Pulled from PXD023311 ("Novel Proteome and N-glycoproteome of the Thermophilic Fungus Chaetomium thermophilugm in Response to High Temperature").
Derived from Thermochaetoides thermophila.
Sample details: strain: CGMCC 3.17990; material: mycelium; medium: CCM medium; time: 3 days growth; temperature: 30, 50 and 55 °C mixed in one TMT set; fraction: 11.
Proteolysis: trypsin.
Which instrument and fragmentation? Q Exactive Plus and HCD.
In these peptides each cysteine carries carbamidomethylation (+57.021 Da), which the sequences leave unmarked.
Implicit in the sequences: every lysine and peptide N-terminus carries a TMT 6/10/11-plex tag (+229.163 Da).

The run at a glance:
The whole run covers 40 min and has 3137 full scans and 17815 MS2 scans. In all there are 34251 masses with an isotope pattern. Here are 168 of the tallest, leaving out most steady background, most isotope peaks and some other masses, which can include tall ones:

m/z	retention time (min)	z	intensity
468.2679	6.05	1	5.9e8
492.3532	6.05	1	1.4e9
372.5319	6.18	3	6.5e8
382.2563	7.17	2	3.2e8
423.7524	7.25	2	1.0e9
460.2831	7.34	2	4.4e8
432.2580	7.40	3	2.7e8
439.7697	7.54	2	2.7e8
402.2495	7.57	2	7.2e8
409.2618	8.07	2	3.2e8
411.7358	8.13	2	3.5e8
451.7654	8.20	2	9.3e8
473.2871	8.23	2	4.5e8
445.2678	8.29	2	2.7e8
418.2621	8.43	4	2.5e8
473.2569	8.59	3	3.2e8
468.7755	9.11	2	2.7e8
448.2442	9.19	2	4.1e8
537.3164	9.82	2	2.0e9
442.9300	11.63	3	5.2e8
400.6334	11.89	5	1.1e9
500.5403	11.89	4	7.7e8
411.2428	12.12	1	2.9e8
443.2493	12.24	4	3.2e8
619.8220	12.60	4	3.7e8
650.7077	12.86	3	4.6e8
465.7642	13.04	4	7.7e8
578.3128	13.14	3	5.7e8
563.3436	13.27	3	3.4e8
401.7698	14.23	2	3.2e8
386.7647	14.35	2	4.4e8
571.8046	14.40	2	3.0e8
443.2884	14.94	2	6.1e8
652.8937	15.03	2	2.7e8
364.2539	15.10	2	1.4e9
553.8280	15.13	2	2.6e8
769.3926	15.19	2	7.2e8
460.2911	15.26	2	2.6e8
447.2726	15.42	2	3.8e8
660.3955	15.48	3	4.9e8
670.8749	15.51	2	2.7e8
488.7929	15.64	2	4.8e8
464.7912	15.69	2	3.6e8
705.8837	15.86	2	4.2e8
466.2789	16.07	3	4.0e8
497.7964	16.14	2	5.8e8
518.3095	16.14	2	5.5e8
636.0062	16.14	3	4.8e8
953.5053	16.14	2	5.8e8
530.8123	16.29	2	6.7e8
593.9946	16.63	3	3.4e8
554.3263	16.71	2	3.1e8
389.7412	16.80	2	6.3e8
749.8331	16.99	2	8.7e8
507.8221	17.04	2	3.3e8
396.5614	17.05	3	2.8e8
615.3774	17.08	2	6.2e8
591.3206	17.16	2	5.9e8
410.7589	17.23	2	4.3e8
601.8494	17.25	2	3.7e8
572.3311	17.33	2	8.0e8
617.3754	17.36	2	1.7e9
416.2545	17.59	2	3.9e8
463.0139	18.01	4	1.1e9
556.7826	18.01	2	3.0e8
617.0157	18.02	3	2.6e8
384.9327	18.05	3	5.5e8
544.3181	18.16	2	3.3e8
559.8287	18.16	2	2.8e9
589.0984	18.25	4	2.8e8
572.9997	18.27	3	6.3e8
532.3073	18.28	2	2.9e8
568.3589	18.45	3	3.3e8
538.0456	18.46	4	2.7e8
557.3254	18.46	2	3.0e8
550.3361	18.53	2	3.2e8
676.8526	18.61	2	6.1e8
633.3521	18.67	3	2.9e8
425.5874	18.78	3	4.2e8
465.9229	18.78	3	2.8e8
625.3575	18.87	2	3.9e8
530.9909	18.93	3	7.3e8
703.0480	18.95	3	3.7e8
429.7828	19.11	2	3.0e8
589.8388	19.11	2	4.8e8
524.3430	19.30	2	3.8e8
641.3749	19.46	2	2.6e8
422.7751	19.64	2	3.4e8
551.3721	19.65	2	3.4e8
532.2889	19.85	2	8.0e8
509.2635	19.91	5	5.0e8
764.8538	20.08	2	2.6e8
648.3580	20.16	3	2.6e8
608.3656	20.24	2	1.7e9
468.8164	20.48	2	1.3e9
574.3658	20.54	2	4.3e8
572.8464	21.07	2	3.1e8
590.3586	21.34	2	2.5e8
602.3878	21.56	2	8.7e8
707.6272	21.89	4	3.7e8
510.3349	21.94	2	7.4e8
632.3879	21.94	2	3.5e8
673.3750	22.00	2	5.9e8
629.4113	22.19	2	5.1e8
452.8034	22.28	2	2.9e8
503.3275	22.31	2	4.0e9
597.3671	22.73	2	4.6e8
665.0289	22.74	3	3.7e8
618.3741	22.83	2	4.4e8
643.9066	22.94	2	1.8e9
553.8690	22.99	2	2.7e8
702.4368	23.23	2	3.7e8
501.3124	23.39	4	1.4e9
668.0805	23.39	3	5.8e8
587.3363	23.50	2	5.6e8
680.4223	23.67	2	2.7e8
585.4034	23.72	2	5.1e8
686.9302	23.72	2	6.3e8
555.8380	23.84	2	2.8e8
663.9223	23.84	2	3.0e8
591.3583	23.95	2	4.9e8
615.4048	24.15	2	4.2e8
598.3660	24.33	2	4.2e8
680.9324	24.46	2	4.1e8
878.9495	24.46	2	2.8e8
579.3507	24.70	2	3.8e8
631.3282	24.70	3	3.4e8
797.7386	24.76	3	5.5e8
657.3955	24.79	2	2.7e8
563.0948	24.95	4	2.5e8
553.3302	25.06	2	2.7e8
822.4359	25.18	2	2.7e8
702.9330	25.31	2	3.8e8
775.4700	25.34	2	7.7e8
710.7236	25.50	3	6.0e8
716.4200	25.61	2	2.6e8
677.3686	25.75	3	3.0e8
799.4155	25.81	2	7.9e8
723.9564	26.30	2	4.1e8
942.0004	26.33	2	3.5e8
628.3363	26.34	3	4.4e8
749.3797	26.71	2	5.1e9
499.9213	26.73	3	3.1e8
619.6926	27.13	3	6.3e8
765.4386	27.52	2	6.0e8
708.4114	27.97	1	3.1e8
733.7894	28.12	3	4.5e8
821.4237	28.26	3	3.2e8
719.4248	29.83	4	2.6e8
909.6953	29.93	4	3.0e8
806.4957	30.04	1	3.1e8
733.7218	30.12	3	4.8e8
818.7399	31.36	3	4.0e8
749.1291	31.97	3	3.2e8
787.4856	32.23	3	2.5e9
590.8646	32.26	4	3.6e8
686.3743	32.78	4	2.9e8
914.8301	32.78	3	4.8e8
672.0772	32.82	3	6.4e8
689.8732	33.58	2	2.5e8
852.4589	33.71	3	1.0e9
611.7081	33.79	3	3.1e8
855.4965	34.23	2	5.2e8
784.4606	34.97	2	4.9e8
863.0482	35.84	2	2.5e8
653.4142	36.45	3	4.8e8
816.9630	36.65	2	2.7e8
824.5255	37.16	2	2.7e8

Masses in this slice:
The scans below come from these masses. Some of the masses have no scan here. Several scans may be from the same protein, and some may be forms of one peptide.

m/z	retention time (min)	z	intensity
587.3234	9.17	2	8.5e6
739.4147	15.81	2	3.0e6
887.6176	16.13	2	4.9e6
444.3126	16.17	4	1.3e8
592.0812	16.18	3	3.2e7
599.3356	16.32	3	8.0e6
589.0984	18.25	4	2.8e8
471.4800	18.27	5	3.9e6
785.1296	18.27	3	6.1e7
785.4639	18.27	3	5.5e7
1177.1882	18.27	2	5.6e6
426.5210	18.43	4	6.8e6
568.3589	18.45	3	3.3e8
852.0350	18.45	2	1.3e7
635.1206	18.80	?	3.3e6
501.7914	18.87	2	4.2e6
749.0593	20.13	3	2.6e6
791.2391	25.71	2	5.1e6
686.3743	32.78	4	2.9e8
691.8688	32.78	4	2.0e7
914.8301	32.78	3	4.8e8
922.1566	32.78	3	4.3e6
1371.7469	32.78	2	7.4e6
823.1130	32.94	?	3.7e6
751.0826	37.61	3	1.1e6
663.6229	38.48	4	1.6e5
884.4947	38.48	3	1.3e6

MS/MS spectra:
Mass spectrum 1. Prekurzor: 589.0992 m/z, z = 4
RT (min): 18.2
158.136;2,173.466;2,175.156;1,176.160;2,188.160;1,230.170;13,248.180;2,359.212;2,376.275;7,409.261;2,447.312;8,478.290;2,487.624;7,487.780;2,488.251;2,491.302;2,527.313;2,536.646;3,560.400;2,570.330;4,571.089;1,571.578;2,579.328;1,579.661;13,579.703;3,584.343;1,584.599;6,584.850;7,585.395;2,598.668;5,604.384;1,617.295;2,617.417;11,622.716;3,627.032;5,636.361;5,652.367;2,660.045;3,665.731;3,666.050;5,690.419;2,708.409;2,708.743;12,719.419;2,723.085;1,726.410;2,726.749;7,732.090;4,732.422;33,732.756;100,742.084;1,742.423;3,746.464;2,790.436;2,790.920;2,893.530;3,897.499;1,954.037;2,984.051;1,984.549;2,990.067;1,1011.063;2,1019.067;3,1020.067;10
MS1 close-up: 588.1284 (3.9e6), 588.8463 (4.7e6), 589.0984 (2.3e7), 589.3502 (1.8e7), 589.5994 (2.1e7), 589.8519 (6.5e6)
Annotation: {"376.275": "y1", "447.312": "y2", "560.400": "y3", "617.417": "y4", "746.464": "y5", "893.530": "y6", "690.419": "y8++", "579.703": "y9+++", "622.716": "y10+++", "665.731": "y11+++", "359.212": "b1", "488.251": "b2", "617.295": "b3", "487.780": "b4++", "487.624": "b6+++", "536.646": "b7+++", "579.661": "b8+++", "897.499": "b9++", "598.668": "b9+++", "954.037": "b10++", "636.361": "b10+++", "660.045": "b11+++", "584.599": "prec-H2O++++", "584.850": "prec-NH3++++", "230.170": "whole tag"}
Best candidate: EEEKKEFEGLAK
Reliability: 99%
Protein: Heat shock protein hsp90-like protein (CTHT_0068330, G0SH15, Chaetomium thermophilum)

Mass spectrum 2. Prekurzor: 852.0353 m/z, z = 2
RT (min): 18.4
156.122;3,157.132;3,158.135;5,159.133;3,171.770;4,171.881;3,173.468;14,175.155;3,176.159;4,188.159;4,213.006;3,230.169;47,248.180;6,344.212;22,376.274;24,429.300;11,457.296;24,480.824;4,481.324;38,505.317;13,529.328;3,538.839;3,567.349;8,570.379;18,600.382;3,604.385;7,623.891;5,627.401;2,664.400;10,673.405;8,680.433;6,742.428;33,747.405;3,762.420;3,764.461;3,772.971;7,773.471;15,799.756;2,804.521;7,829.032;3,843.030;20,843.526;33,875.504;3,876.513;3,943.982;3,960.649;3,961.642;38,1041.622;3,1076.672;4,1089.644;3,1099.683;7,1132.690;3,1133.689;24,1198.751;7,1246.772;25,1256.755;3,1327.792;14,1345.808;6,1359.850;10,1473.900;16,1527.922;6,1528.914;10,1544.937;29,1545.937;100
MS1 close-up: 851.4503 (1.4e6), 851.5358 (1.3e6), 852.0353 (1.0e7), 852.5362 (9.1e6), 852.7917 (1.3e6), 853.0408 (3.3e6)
Annotation: {"376.274": "y1", "505.317": "y2", "604.385": "y3", "961.642": "y4", "481.324": "y4++", "1076.672": "y5", "538.839": "y5++", "1133.689": "y6", "567.349": "y6++", "1246.772": "y7", "623.891": "y7++", "1359.850": "y8", "680.433": "y8++", "344.212": "b1", "457.296": "b2", "570.379": "b3", "627.401": "b4", "742.428": "b5", "1099.683": "b6", "1198.751": "b7", "1327.792": "b8", "664.400": "b8++", "429.300": "a2", "843.030": "prec-H2O++", "843.526": "prec-NH3++", "230.169": "whole tag"}
Best candidate: NILGDKVEK
Reliability: 99%
Protein: Heat shock protein hsp90-like protein (CTHT_0068330, G0SH15, Chaetomium thermophilum)

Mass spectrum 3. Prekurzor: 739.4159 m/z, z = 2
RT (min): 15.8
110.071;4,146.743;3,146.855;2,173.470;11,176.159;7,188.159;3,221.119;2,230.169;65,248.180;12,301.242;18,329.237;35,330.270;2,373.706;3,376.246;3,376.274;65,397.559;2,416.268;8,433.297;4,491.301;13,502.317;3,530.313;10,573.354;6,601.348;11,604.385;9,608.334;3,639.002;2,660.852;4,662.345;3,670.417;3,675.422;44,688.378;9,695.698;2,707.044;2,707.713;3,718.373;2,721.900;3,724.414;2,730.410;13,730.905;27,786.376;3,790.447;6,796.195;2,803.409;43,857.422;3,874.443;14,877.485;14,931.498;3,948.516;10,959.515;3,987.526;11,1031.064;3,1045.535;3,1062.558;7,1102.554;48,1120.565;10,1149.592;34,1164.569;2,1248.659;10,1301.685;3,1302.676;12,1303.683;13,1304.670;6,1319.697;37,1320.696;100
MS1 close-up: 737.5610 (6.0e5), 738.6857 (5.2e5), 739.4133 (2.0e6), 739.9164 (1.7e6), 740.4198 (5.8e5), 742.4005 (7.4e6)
Annotation: {"376.274": "y1", "491.301": "y2", "604.385": "y3", "675.422": "y4", "790.447": "y5", "877.485": "y6", "948.516": "y7", "1062.558": "y8", "1149.592": "y9", "329.237": "b1", "416.268": "b2", "530.313": "b3", "601.348": "b4", "688.378": "b5", "803.409": "b6", "874.443": "b7", "987.526": "b8", "1102.554": "b9", "931.498": "y7-NH3", "1045.535": "y8-NH3", "786.376": "b6-NH3", "857.422": "b7-NH3", "301.242": "a1", "502.317": "a3", "573.354": "a4", "730.410": "prec-H2O++", "730.905": "prec-NH3++", "230.169": "whole tag"}
Best candidate: VSNASDALDK
Reliability: 99%
Protein: Heat shock protein hsp90-like protein (CTHT_0068330, G0SH15, Chaetomium thermophilum)

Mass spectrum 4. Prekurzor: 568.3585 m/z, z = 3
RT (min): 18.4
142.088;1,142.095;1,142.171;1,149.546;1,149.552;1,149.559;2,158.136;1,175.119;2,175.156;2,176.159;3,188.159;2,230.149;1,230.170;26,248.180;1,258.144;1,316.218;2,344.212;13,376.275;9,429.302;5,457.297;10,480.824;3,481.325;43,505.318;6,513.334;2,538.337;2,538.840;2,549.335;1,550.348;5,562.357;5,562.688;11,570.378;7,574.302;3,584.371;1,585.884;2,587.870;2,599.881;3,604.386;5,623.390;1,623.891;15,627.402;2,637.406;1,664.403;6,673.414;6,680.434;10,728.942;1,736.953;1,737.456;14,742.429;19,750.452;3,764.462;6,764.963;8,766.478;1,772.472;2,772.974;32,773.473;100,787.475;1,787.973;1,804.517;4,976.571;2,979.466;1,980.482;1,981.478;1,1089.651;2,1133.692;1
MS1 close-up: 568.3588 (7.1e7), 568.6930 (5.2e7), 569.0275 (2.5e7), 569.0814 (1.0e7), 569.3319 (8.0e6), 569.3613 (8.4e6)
The same neutral mass as scan 2, in a different charge state and at about the same time. The peaks in common include scan 2's y1, y2, y3, y4++, y5++, y6, y7++ and y8++.
Annotation: {"376.275": "y1", "505.318": "y2", "604.386": "y3", "481.325": "y4++", "538.840": "y5++", "1133.692": "y6", "623.891": "y7++", "680.434": "y8++", "344.212": "b1", "457.297": "b2", "570.378": "b3", "627.402": "b4", "742.429": "b5", "550.348": "b6++", "599.881": "b7++", "664.403": "b8++", "316.218": "a1", "429.302": "a2", "562.357": "prec-H2O+++", "562.688": "prec-NH3+++", "230.170": "whole tag"}
Best candidate: NILGDKVEK
Reliability: 99%
Protein: Heat shock protein hsp90-like protein (CTHT_0068330, G0SH15, Chaetomium thermophilum)

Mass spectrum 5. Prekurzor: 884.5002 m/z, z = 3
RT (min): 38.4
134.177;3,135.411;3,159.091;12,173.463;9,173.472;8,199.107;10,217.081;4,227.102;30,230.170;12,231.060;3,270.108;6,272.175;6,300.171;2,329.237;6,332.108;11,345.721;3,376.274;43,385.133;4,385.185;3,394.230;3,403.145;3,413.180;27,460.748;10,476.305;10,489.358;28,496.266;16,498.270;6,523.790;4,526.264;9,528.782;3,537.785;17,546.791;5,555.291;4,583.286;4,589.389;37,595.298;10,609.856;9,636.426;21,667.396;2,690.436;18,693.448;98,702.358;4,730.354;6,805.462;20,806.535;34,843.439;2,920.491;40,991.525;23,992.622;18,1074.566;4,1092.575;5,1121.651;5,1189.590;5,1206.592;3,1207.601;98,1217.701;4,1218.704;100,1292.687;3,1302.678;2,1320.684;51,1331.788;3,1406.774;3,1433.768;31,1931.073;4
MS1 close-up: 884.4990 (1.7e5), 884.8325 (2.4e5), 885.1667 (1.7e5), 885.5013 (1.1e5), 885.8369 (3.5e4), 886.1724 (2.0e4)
Annotation: {"376.274": "y1", "489.358": "y2", "636.426": "y3", "693.448": "y4", "806.535": "y5", "1121.651": "y7", "1218.704": "y8", "609.856": "y8++", "1331.788": "y9", "329.237": "b1", "476.305": "b2", "589.389": "b3", "690.436": "b4", "805.462": "b5", "920.491": "b6", "991.525": "b7", "1092.575": "b8", "1207.601": "b9", "1320.684": "b10", "1433.768": "b11", "1074.566": "b8-H2O", "1189.590": "b9-H2O", "1302.678": "b10-H2O", "1292.687": "a10", "199.107": "int. PE-CO", "217.081": "int. TD", "227.102": "int. PE", "231.060": "int. DD", "272.175": "int. WL-CO", "300.171": "int. WL", "332.108": "int. TDD", "403.145": "int. TDDA", "413.180": "int. PEW", "526.264": "int. IPEW", "583.286": "int. PEWLG", "730.354": "int. PEWLGF", "159.091": "imm. W", "230.170": "whole tag"}
Best candidate: VFITDDATDLIPEWLGFIK
Reliability: 90%
Protein: Heat shock protein hsp90-like protein (CTHT_0068330, G0SH15, Chaetomium thermophilum)

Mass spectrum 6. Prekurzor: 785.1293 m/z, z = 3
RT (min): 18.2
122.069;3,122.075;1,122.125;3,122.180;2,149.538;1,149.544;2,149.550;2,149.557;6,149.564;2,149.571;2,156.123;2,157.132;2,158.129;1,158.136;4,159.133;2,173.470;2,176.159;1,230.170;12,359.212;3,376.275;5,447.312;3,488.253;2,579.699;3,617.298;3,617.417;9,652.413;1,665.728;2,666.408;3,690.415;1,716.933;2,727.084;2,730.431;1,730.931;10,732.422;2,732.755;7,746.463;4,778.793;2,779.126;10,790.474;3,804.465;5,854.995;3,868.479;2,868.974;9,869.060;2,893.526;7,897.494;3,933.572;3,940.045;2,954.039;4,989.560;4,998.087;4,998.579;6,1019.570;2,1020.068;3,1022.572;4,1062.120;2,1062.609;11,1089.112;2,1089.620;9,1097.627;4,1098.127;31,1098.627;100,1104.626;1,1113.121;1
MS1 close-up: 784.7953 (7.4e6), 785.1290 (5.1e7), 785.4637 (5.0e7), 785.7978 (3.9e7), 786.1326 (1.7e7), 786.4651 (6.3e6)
Same neutral mass as scan 1, at another charge and at about the same time. Recurring here: scan 1's y1, y2, y4, y5, y6, y8++, y9+++ and y11+++.
Annotation: {"376.275": "y1", "447.312": "y2", "617.417": "y4", "746.463": "y5", "893.526": "y6", "1022.572": "y7", "690.415": "y8++", "579.699": "y9+++", "933.572": "y10++", "998.087": "y11++", "665.728": "y11+++", "359.212": "b1", "488.253": "b2", "617.298": "b3", "666.408": "b5++", "730.931": "b6++", "804.465": "b7++", "897.494": "b9++", "954.039": "b10++", "989.560": "b11++", "779.126": "prec-H2O+++", "230.170": "whole tag"}
Best candidate: EEEKKEFEGLAK
Reliability: 99%
Protein: Heat shock protein hsp90-like protein (CTHT_0068330, G0SH15, Chaetomium thermophilum)

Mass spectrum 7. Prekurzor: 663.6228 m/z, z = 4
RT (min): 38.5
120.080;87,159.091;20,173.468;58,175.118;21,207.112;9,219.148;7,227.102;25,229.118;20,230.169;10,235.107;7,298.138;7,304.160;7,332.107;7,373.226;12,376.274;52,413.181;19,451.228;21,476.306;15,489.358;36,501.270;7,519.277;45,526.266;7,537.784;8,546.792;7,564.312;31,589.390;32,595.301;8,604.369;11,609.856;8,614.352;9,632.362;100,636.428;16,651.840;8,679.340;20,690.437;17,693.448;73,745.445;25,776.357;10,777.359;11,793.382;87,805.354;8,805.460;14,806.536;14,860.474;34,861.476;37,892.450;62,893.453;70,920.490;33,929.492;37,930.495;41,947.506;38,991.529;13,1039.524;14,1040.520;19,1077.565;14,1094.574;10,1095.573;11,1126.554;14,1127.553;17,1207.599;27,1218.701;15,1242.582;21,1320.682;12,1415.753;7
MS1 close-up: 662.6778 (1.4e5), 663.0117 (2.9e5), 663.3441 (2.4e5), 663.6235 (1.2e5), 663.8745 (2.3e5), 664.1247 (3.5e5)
The same neutral mass as scan 5, at another charge and at about the same time. Shared peaks include scan 5's b10, y1, y2, y3, y4, y5, y8 and y8++.
Annotation: {"376.274": "y1", "489.358": "y2", "636.428": "y3", "693.448": "y4", "806.536": "y5", "1218.701": "y8", "609.856": "y8++", "476.306": "b2", "589.390": "b3", "690.437": "b4", "805.460": "b5", "920.490": "b6", "991.529": "b7", "1207.599": "b9", "1320.682": "b10", "1415.753": "b11-H2O", "332.107": "int. TDD", "413.181": "int. PEW", "526.266": "int. IPEW", "120.080": "imm. F", "159.091": "imm. W", "230.169": "whole tag"}
Best candidate: VFITDDATDLIPEWLGFIK
Reliability: 99%
Protein: Heat shock protein hsp90-like protein (CTHT_0068330, G0SH15, Chaetomium thermophilum)

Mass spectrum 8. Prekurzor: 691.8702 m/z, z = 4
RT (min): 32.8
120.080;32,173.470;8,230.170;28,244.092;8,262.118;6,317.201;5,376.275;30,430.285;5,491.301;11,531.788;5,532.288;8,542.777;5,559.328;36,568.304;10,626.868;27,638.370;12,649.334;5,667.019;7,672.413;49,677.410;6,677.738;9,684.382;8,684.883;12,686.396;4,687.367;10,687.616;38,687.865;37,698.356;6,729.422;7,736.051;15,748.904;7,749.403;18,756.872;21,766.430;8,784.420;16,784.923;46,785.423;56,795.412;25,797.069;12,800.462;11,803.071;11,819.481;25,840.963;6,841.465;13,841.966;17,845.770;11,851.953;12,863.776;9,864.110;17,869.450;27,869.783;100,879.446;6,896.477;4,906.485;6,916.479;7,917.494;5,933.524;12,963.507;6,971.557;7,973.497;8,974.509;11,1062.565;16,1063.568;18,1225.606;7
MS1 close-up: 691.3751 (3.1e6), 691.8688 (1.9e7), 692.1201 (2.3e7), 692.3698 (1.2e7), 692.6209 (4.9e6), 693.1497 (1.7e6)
Annotation: {"376.275": "y1", "491.301": "y2", "638.370": "y3", "766.430": "y4", "626.868": "y6++", "684.382": "y7++", "795.412": "y9++", "851.953": "y10++", "568.304": "y10+++", "916.479": "y11++", "973.497": "y12++", "649.334": "y12+++", "698.356": "y13+++", "736.051": "y14+++", "317.201": "b1", "430.285": "b2", "559.328": "b3", "672.413": "b4", "819.481": "b5", "933.524": "b6", "1062.565": "b7", "749.403": "y4-NH3", "687.367": "prec-H2O++++", "687.616": "prec-NH3++++", "244.092": "int. NE", "262.118": "int. FN", "120.080": "imm. F", "230.170": "whole tag", "684.883": "y7++ 13C", "687.865": "prec-NH3++++ 13C", "1063.568": "b7 13C"}
Best candidate: SLELFNEIAEDKEQFDK and a sodium ion in place of a proton (+21.982 Da), position not fixed by the fragments
Reliability: 90%
Protein: Heat shock protein hsp90-like protein (CTHT_0068330, G0SH15, Chaetomium thermophilum)

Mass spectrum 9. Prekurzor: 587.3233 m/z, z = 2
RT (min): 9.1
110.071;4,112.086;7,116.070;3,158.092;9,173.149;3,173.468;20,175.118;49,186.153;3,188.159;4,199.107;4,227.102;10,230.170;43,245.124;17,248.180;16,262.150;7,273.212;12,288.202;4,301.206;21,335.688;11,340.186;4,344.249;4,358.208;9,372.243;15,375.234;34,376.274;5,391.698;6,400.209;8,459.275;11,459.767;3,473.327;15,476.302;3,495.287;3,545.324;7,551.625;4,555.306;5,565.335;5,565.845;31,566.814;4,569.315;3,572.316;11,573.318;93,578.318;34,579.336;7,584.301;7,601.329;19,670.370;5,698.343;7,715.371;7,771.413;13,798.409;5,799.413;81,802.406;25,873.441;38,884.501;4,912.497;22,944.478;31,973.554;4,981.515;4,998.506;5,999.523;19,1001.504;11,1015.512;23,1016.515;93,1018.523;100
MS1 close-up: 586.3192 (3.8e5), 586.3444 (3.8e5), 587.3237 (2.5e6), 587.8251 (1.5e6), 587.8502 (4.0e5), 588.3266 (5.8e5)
Annotation: {"175.118": "y1", "262.150": "y2", "375.234": "y3", "601.329": "y5", "715.371": "y6", "802.406": "y7", "873.441": "y8", "301.206": "b1", "372.243": "b2", "459.275": "b3", "573.318": "b4", "670.370": "b5", "799.413": "b6", "912.497": "b7", "999.523": "b8", "158.092": "y1-NH3", "245.124": "y2-NH3", "358.208": "y3-NH3", "584.301": "y5-NH3", "698.343": "y6-NH3", "555.306": "b4-H2O", "981.515": "b8-H2O", "273.212": "a1", "344.249": "a2", "545.324": "a4", "771.413": "a6", "884.501": "a7", "578.318": "prec-H2O++", "199.107": "int. PE-CO", "227.102": "int. PE", "340.186": "int. PEL", "112.086": "imm. R-NH3", "230.170": "whole tag"}
Best candidate: AASNPELSR
Reliability: 99%
Protein: Methyltransferase type 11 domain-containing protein (CTHT_0005530, G0RY59, Chaetomium thermophilum)

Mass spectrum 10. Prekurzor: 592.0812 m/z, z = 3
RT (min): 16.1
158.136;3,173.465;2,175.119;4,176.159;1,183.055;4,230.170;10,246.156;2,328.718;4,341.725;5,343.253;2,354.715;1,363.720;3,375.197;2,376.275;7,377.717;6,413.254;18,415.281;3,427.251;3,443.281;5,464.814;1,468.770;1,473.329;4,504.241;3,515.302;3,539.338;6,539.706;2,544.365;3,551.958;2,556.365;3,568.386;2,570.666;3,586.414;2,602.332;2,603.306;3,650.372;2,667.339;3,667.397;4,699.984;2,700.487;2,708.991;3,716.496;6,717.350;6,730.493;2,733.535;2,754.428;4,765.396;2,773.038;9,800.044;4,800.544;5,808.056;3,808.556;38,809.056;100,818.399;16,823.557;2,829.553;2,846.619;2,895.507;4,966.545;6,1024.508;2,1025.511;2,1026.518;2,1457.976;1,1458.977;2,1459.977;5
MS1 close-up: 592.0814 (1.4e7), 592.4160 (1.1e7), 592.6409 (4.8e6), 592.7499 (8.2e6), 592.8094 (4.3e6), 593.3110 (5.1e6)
Annotation: {"376.275": "y1", "733.535": "y2", "846.619": "y3", "716.496": "y6++", "343.253": "b1", "829.553": "b3", "415.281": "b3++", "464.814": "b4++", "699.984": "b6++", "230.170": "whole tag", "700.487": "b6++ 13C"}
Best candidate: IKEVIKK
Reliability: 90%
Protein: Heat shock protein hsp90-like protein (CTHT_0068330, G0SH15, Chaetomium thermophilum)

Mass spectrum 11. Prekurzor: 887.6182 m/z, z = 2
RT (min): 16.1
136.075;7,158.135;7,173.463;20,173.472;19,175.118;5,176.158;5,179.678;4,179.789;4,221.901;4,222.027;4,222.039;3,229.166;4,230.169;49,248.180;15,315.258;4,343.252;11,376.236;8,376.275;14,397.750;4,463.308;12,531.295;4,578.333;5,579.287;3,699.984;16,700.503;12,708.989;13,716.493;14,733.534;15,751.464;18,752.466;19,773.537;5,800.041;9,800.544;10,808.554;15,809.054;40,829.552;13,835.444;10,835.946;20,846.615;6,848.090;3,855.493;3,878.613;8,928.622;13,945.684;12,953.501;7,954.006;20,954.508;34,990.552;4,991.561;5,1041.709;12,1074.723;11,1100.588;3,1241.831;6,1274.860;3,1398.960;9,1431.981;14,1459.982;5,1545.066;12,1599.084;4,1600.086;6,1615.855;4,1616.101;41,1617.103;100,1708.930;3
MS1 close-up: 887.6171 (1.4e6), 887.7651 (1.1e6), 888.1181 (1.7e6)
Same neutral mass as scan 10, in a different charge state and at about the same time. Shared peaks include scan 10's b1, b3, b6++, y1, y2, y3 and y6++.
Annotation: {"376.275": "y1", "733.534": "y2", "846.615": "y3", "945.684": "y4", "1074.723": "y5", "1431.981": "y6", "716.493": "y6++", "343.252": "b1", "700.503": "b2", "829.552": "b3", "928.622": "b4", "1041.709": "b5", "1398.960": "b6", "699.984": "b6++", "315.258": "a1", "878.613": "prec-H2O++", "230.169": "whole tag"}
Best candidate: IKEVIKK
Reliability: 99%
Protein: Heat shock protein hsp90-like protein (CTHT_0068330, G0SH15, Chaetomium thermophilum)

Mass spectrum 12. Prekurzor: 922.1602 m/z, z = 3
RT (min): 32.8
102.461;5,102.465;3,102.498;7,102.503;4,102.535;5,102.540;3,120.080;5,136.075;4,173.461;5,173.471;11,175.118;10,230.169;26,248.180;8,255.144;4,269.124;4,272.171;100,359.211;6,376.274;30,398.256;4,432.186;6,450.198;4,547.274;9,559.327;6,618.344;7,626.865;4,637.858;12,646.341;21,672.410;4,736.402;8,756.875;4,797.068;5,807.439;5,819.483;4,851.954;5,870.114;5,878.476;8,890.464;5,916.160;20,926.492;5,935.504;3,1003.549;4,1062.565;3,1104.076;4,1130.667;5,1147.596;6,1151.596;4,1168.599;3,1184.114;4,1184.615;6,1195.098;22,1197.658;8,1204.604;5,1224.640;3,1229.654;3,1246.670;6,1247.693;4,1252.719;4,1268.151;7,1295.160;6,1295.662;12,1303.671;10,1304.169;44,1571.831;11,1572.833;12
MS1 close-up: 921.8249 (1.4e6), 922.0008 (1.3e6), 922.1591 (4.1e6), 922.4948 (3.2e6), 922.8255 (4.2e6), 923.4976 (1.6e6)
The same neutral mass as scan 8, in a different charge state and at about the same time. A modification may sit on another residue here, which would move the fragments between the two sites. Recurring here: scan 8's b3, b4, b5, b7, y1, y6++ and y10++.
Annotation: {"376.274": "y1", "1252.719": "y6", "626.865": "y6++", "851.954": "y10++", "1224.640": "y16++", "559.327": "b3", "672.410": "b4", "819.483": "b5", "1062.565": "b7", "1246.670": "b9", "935.504": "b12++", "1195.098": "b16++", "618.344": "y6-NH3++", "1571.831": "y9-H2O", "1229.654": "b9-NH3", "926.492": "b12-H2O++", "916.160": "prec-H2O+++", "120.080": "imm. F", "230.169": "whole tag", "1572.833": "y9-H2O 13C"}
Best candidate: SLELFNEIAEDKEQFDK, carrying a sodium ion in place of a proton (+21.982 Da) at an undetermined site
Reliability: 90%
Protein: Heat shock protein hsp90-like protein (CTHT_0068330, G0SH15, Chaetomium thermophilum)

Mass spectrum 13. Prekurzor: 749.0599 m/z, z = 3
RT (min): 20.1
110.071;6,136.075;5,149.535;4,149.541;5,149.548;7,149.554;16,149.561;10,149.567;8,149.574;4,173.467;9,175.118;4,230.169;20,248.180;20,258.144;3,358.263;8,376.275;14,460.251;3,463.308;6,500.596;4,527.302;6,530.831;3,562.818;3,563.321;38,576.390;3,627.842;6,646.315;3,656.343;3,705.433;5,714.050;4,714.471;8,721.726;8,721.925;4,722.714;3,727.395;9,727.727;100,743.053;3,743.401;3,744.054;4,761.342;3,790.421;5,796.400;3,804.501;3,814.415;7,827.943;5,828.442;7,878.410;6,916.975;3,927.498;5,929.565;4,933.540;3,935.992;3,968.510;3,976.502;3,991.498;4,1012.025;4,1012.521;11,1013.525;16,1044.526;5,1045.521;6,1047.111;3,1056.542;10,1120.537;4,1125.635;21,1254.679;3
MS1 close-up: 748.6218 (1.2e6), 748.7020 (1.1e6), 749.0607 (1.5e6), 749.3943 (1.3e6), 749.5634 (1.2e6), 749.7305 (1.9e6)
Annotation: no assignments
Best candidate: no reliable match

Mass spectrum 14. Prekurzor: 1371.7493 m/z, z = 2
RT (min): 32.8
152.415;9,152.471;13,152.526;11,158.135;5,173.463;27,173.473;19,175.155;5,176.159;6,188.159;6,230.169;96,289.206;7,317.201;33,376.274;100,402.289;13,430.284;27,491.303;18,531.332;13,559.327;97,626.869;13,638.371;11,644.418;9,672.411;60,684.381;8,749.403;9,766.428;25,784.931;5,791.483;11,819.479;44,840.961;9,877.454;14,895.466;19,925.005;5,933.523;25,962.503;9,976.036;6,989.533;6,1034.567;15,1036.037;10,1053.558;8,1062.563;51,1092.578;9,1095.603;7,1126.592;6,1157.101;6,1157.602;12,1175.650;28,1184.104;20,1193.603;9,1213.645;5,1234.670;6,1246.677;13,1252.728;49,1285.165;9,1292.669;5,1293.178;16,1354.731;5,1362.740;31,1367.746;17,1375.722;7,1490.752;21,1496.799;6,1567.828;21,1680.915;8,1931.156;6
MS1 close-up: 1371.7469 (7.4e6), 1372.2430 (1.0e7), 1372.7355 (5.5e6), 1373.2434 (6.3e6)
Relative to scan 8, the neutral mass is about 21.97 Da lighter. The peaks in common include scan 8's b4, b5, b6, b7, y1, y2, y3 and y4. Moved by the same mass, divided by the ion's charge: scan 8's y10++ to 840.961, y12++ to 962.503.
Annotation: {"376.274": "y1", "491.303": "y2", "638.371": "y3", "766.428": "y4", "895.466": "y5", "1252.728": "y6", "1367.746": "y7", "1496.799": "y8", "1567.828": "y9", "1680.915": "y10", "840.961": "y10++", "962.503": "y12++", "1036.037": "y13++", "1092.578": "y14++", "1157.101": "y15++", "1213.645": "y16++", "317.201": "b1", "430.284": "b2", "559.327": "b3", "672.411": "b4", "819.479": "b5", "933.523": "b6", "1062.563": "b7", "1175.650": "b8", "1246.677": "b9", "1375.722": "b10", "1490.752": "b11", "1126.592": "b15++", "1184.104": "b16++", "749.403": "y4-NH3", "877.454": "y5-H2O", "289.206": "a1", "402.289": "a2", "531.332": "a3", "644.418": "a4", "791.483": "a5", "1034.567": "a7", "1362.740": "prec-H2O++", "230.169": "whole tag", "1157.602": "y15++ 13C"}
Best candidate: SLELFNEIAEDKEQFDK
Reliability: 90%
Protein: Heat shock protein hsp90-like protein (CTHT_0068330, G0SH15, Chaetomium thermophilum)

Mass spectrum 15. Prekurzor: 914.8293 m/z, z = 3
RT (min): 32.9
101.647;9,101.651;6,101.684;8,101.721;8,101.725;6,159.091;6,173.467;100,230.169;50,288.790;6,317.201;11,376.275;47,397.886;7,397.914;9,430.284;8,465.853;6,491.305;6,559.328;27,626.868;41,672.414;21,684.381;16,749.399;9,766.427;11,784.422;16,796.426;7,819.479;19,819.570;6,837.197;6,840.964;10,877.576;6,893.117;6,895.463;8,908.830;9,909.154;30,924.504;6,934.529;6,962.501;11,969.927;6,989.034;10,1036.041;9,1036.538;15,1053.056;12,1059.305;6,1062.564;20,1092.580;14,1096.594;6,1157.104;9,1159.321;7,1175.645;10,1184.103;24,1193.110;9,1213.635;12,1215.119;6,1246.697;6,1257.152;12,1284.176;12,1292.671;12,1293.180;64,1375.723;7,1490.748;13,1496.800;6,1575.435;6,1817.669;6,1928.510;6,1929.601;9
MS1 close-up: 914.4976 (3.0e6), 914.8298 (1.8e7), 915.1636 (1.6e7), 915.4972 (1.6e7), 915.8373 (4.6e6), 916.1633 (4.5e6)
The same neutral mass as scan 14, in a different charge state and at about the same time. Shared peaks include scan 14's y5, y8, y10++, y12++, y13++, y14++, y15++ and y16++.
Annotation: {"376.275": "y1", "491.305": "y2", "766.427": "y4", "895.463": "y5", "626.868": "y6++", "684.381": "y7++", "1496.800": "y8", "784.422": "y9++", "840.964": "y10++", "962.501": "y12++", "1036.041": "y13++", "1092.580": "y14++", "1157.104": "y15++", "1213.635": "y16++", "317.201": "b1", "430.284": "b2", "559.328": "b3", "672.414": "b4", "819.479": "b5", "1062.564": "b7", "1175.645": "b8", "1246.697": "b9", "1375.723": "b10", "1490.748": "b11", "924.504": "b12++", "989.034": "b13++", "1053.056": "b14++", "1184.103": "b16++", "749.399": "y4-NH3", "908.830": "prec-H2O+++", "909.154": "prec-NH3+++", "230.169": "whole tag", "1036.538": "y13++ 13C"}
Best candidate: SLELFNEIAEDKEQFDK
Reliability: 99%
Protein: Heat shock protein hsp90-like protein (CTHT_0068330, G0SH15, Chaetomium thermophilum)

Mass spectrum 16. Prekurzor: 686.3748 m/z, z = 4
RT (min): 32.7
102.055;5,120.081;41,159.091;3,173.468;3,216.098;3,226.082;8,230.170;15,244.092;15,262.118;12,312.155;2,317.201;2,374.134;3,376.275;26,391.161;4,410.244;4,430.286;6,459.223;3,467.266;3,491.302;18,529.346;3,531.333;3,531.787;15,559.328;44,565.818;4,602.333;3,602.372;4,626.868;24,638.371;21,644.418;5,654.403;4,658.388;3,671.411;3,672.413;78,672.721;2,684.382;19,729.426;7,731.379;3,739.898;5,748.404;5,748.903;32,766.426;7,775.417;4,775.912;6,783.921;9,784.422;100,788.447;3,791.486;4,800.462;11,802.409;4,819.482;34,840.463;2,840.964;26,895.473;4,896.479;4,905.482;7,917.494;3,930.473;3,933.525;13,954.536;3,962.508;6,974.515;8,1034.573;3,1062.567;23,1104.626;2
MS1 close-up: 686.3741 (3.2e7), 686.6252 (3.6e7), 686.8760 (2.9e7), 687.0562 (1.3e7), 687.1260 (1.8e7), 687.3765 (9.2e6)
The same neutral mass as scan 15, at another charge and at about the same time. Recurring here: that scan's y2, y4, y5, y6++, y7++, y9++, y10++ and y12++.
Annotation: {"376.275": "y1", "491.302": "y2", "638.371": "y3", "766.426": "y4", "895.473": "y5", "626.868": "y6++", "684.382": "y7++", "748.903": "y8++", "784.422": "y9++", "840.964": "y10++", "905.482": "y11++", "962.508": "y12++", "317.201": "b1", "430.286": "b2", "559.328": "b3", "672.413": "b4", "819.482": "b5", "933.525": "b6", "1062.567": "b7", "739.898": "y8-H2O++", "775.417": "y9-H2O++", "775.912": "y9-NH3++", "896.479": "y11-H2O++", "654.403": "b4-H2O", "531.333": "a3", "644.418": "a4", "791.486": "a5", "1034.573": "a7", "216.098": "int. NE-CO", "226.082": "int. NE-H2O", "244.092": "int. NE", "262.118": "int. FN", "391.161": "int. FNE", "602.333": "int. EDK", "731.379": "int. EDKE", "102.055": "imm. E", "120.081": "imm. F", "230.170": "whole tag"}
Best candidate: SLELFNEIAEDKEQFDK
Reliability: 99%
Protein: Heat shock protein hsp90-like protein (CTHT_0068330, G0SH15, Chaetomium thermophilum)

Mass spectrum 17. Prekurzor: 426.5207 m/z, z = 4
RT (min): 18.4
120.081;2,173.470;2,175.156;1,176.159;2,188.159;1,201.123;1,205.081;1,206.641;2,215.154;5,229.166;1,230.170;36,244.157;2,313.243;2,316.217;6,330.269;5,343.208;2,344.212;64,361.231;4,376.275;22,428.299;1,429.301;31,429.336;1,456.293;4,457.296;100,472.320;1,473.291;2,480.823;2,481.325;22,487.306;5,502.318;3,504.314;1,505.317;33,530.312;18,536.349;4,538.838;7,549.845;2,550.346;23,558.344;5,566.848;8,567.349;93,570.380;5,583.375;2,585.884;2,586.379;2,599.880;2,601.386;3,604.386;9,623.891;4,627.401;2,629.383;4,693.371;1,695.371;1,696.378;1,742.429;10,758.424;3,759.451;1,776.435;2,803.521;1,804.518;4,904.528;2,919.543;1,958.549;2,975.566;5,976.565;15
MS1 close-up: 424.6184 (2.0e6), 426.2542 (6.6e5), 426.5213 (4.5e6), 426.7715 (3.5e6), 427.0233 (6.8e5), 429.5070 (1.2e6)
Same neutral mass as scan 4, at another charge and at about the same time. Recurring here: scan 4's b6++, b7++, y1, y2, y3, y4++, y5++ and y7++.
Annotation: {"376.275": "y1", "505.317": "y2", "604.386": "y3", "481.325": "y4++", "538.838": "y5++", "567.349": "y6++", "623.891": "y7++", "344.212": "b1", "457.296": "b2", "570.380": "b3", "627.401": "b4", "742.429": "b5", "550.346": "b6++", "599.880": "b7++", "487.306": "y2-H2O", "244.157": "y2-H2O++", "586.379": "y3-H2O", "472.320": "y4-H2O++", "558.344": "y6-H2O++", "316.217": "a1", "429.301": "a2", "473.291": "int. DK", "530.312": "int. GDK", "629.383": "int. GDKV", "230.170": "whole tag"}
Best candidate: NILGDKVEK
Reliability: 99%
Protein: Heat shock protein hsp90-like protein (CTHT_0068330, G0SH15, Chaetomium thermophilum)

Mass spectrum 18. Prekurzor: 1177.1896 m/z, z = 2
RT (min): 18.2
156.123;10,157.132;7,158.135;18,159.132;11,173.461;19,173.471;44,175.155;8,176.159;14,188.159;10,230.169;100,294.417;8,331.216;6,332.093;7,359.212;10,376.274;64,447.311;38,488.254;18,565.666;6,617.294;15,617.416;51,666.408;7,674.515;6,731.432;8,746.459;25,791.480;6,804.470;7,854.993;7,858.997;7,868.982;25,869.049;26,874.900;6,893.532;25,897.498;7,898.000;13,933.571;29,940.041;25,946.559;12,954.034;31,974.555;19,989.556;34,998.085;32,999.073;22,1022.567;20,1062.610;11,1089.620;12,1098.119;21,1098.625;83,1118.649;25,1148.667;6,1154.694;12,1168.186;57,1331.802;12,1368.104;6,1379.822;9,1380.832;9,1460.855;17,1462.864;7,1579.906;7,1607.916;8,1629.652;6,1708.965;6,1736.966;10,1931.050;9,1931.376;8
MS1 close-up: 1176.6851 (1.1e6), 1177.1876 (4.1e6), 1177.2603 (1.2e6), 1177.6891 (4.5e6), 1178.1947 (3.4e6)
The same neutral mass as scan 6, at another charge and at about the same time. Shared peaks include scan 6's y1, y2, y4, y5, y6, y7, y10++ and y11++.
Annotation: {"376.274": "y1", "447.311": "y2", "617.416": "y4", "746.459": "y5", "893.532": "y6", "1022.567": "y7", "1379.822": "y8", "869.049": "y9++", "933.571": "y10++", "998.085": "y11++", "359.212": "b1", "488.254": "b2", "617.294": "b3", "974.555": "b4", "1331.802": "b5", "1460.855": "b6", "1607.916": "b7", "804.470": "b7++", "1736.966": "b8", "868.982": "b8++", "897.498": "b9++", "954.034": "b10++", "989.556": "b11++", "331.216": "a1", "946.559": "a4", "1708.965": "a8", "1168.186": "prec-H2O++", "230.169": "whole tag", "898.000": "b9++ 13C", "1380.832": "y8 13C"}
Best candidate: EEEKKEFEGLAK
Reliability: 99%
Protein: Heat shock protein hsp90-like protein (CTHT_0068330, G0SH15, Chaetomium thermophilum)

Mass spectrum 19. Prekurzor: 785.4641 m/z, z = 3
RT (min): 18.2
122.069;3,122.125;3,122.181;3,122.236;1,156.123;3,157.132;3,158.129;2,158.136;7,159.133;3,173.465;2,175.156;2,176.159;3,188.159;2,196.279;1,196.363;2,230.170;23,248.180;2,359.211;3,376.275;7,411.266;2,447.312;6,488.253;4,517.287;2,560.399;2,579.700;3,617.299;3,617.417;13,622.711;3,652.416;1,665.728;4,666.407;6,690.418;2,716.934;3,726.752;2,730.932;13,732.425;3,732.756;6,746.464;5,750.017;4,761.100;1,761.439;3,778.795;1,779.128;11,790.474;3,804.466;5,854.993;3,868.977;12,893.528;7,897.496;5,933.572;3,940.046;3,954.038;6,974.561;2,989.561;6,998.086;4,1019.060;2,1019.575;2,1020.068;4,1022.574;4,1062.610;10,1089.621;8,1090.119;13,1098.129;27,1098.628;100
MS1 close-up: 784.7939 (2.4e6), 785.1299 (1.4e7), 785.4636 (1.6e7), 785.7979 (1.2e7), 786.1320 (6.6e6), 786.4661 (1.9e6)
Annotation: {"376.275": "y1", "447.312": "y2", "560.399": "y3", "617.417": "y4", "746.464": "y5", "893.528": "y6", "1022.574": "y7", "690.418": "y8++", "579.700": "y9+++", "933.572": "y10++", "622.711": "y10+++", "998.086": "y11++", "665.728": "y11+++", "359.211": "b1", "488.253": "b2", "617.299": "b3", "974.561": "b4", "666.407": "b5++", "730.932": "b6++", "804.466": "b7++", "868.977": "b8++", "897.496": "b9++", "954.038": "b10++", "989.561": "b11++", "779.128": "prec-H2O+++", "230.170": "whole tag"}
Best candidate: EEEKKEFEGLAK via the M+1 peak
Reliability: 99%
Protein: Heat shock protein hsp90-like protein (CTHT_0068330, G0SH15, Chaetomium thermophilum)

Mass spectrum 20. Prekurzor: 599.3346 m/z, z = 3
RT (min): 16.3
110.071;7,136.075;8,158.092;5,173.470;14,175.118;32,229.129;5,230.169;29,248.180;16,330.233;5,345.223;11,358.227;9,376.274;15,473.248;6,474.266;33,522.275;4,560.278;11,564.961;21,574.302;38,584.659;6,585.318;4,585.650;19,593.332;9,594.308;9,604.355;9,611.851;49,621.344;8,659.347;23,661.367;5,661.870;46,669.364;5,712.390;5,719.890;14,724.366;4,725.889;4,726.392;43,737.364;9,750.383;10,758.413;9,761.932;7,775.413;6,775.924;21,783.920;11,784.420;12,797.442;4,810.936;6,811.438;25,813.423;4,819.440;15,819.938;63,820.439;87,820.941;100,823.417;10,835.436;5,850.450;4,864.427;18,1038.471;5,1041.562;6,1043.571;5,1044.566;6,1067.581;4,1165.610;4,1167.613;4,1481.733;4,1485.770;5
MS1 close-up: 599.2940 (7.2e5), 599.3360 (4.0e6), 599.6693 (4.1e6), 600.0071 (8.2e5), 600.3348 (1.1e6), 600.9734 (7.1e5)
Annotation: {"175.118": "y1", "345.223": "y3", "474.266": "y4", "611.851": "y8++", "669.364": "y9++", "719.890": "y10++", "358.227": "b1", "574.302": "b3", "737.364": "b4", "850.450": "b5", "604.355": "b6++", "661.870": "b7++", "726.392": "b8++", "775.924": "b9++", "811.438": "b10++", "158.092": "y1-NH3", "229.129": "y2-NH3", "330.233": "a1", "593.332": "prec-H2O+++", "136.075": "imm. Y", "230.169": "whole tag"}
Best candidate: QTDYLKDEVAR
Reliability: 99%
Protein: Methyltransferase type 11 domain-containing protein (CTHT_0005530, G0RY59, Chaetomium thermophilum)

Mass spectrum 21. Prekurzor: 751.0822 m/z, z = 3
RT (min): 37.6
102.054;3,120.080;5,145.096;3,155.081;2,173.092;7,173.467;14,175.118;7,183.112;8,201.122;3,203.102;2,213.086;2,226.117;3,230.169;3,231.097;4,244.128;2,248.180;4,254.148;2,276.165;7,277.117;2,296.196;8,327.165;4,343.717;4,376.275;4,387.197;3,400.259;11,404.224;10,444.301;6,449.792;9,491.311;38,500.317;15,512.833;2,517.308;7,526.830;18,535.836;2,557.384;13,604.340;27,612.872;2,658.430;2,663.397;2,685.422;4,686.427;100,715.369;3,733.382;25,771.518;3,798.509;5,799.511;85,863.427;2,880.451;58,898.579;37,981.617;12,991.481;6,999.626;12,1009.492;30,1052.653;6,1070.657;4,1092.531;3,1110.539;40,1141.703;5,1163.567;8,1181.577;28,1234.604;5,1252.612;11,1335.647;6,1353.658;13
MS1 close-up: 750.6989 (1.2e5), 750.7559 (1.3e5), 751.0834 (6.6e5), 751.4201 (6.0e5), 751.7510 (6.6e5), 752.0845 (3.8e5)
Annotation: {"175.118": "y1", "276.165": "y2", "404.224": "y3", "517.308": "y4", "604.340": "y5", "733.382": "y6", "880.451": "y7", "1009.492": "y8", "1110.539": "y9", "1181.577": "y10", "1252.612": "y11", "1353.658": "y12", "444.301": "b2", "557.384": "b3", "686.427": "b4", "799.511": "b5", "898.579": "b6", "999.626": "b7", "1070.657": "b8", "1141.703": "b9", "387.197": "y3-NH3", "715.369": "y6-H2O", "863.427": "y7-NH3", "991.481": "y8-H2O", "1092.531": "y9-H2O", "1163.567": "y10-H2O", "1234.604": "y11-H2O", "1335.647": "y12-H2O", "981.617": "b7-H2O", "1052.653": "b8-H2O", "658.430": "a4", "771.518": "a5", "145.096": "int. TA-CO", "155.081": "int. TA-H2O", "173.092": "int. TA", "183.112": "int. VT-H2O", "201.122": "int. VT", "203.102": "int. TE-CO", "213.086": "int. TE-H2O", "226.117": "int. TAA-H2O", "231.097": "int. TE", "244.128": "int. TAA", "277.117": "int. EF", "102.054": "imm. E", "120.080": "imm. F", "230.169": "whole tag"}
Best candidate: TILEIVTAATEFESIQTR
Reliability: 99%
Protein: RNA helicase (CTHT_0009470, G0S0B9, Chaetomium thermophilum)

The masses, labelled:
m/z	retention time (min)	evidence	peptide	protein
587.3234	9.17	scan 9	AASNPELSR	Methyltransferase type 11 domain-containing protein (G0RY59)
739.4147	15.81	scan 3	VSNASDALDK	Heat shock protein hsp90-like protein (G0SH15)
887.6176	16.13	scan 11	IKEVIKK	Heat shock protein hsp90-like protein (G0SH15)
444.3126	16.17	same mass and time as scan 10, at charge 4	IKEVIKK	Heat shock protein hsp90-like protein (G0SH15)
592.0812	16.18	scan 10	IKEVIKK	Heat shock protein hsp90-like protein (G0SH15)
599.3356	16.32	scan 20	QTDYLKDEVAR	Methyltransferase type 11 domain-containing protein (G0RY59)
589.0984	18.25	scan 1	EEEKKEFEGLAK	Heat shock protein hsp90-like protein (G0SH15)
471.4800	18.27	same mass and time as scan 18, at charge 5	EEEKKEFEGLAK	Heat shock protein hsp90-like protein (G0SH15)
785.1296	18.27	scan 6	EEEKKEFEGLAK	Heat shock protein hsp90-like protein (G0SH15)
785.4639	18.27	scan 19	EEEKKEFEGLAK via the M+1 peak	Heat shock protein hsp90-like protein (G0SH15)
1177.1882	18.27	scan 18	EEEKKEFEGLAK	Heat shock protein hsp90-like protein (G0SH15)
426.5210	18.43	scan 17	NILGDKVEK	Heat shock protein hsp90-like protein (G0SH15)
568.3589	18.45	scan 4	NILGDKVEK	Heat shock protein hsp90-like protein (G0SH15)
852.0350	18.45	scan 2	NILGDKVEK	Heat shock protein hsp90-like protein (G0SH15)
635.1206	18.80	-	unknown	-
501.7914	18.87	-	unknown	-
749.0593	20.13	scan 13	unknown	-
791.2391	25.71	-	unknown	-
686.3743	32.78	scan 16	SLELFNEIAEDKEQFDK	Heat shock protein hsp90-like protein (G0SH15)
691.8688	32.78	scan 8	SLELFNEIAEDKEQFDK plus a sodium ion in place of a proton (+21.982 Da), site not determined	Heat shock protein hsp90-like protein (G0SH15)
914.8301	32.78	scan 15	SLELFNEIAEDKEQFDK	Heat shock protein hsp90-like protein (G0SH15)
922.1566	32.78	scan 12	SLELFNEIAEDKEQFDK with a sodium ion in place of a proton (+21.982 Da) (unlocalised)	Heat shock protein hsp90-like protein (G0SH15)
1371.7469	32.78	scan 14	SLELFNEIAEDKEQFDK	Heat shock protein hsp90-like protein (G0SH15)
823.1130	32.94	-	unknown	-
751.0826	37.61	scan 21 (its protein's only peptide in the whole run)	TILEIVTAATEFESIQTR	RNA helicase (G0S0B9) (rests on one peptide)
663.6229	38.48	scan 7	VFITDDATDLIPEWLGFIK	Heat shock protein hsp90-like protein (G0SH15)
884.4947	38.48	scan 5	VFITDDATDLIPEWLGFIK	Heat shock protein hsp90-like protein (G0SH15)

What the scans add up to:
- Scans 1, 2, 3, 4, 5, 6, 7, 8, 10, 11, 12, 14, 15, 16, 17, 18 and 19: 6 peptides of Heat shock protein hsp90-like protein (CTHT_0068330, G0SH15, Chaetomium thermophilum). These scans cover residues 36-45, 191-197, 349-367, 401-417, 542-553 and 557-565 of its 709 residues.
- Scans 9 and 20: 2 peptides of Methyltransferase type 11 domain-containing protein (CTHT_0005530, G0RY59, Chaetomium thermophilum). These scans cover residues 51-70 of its 350 residues.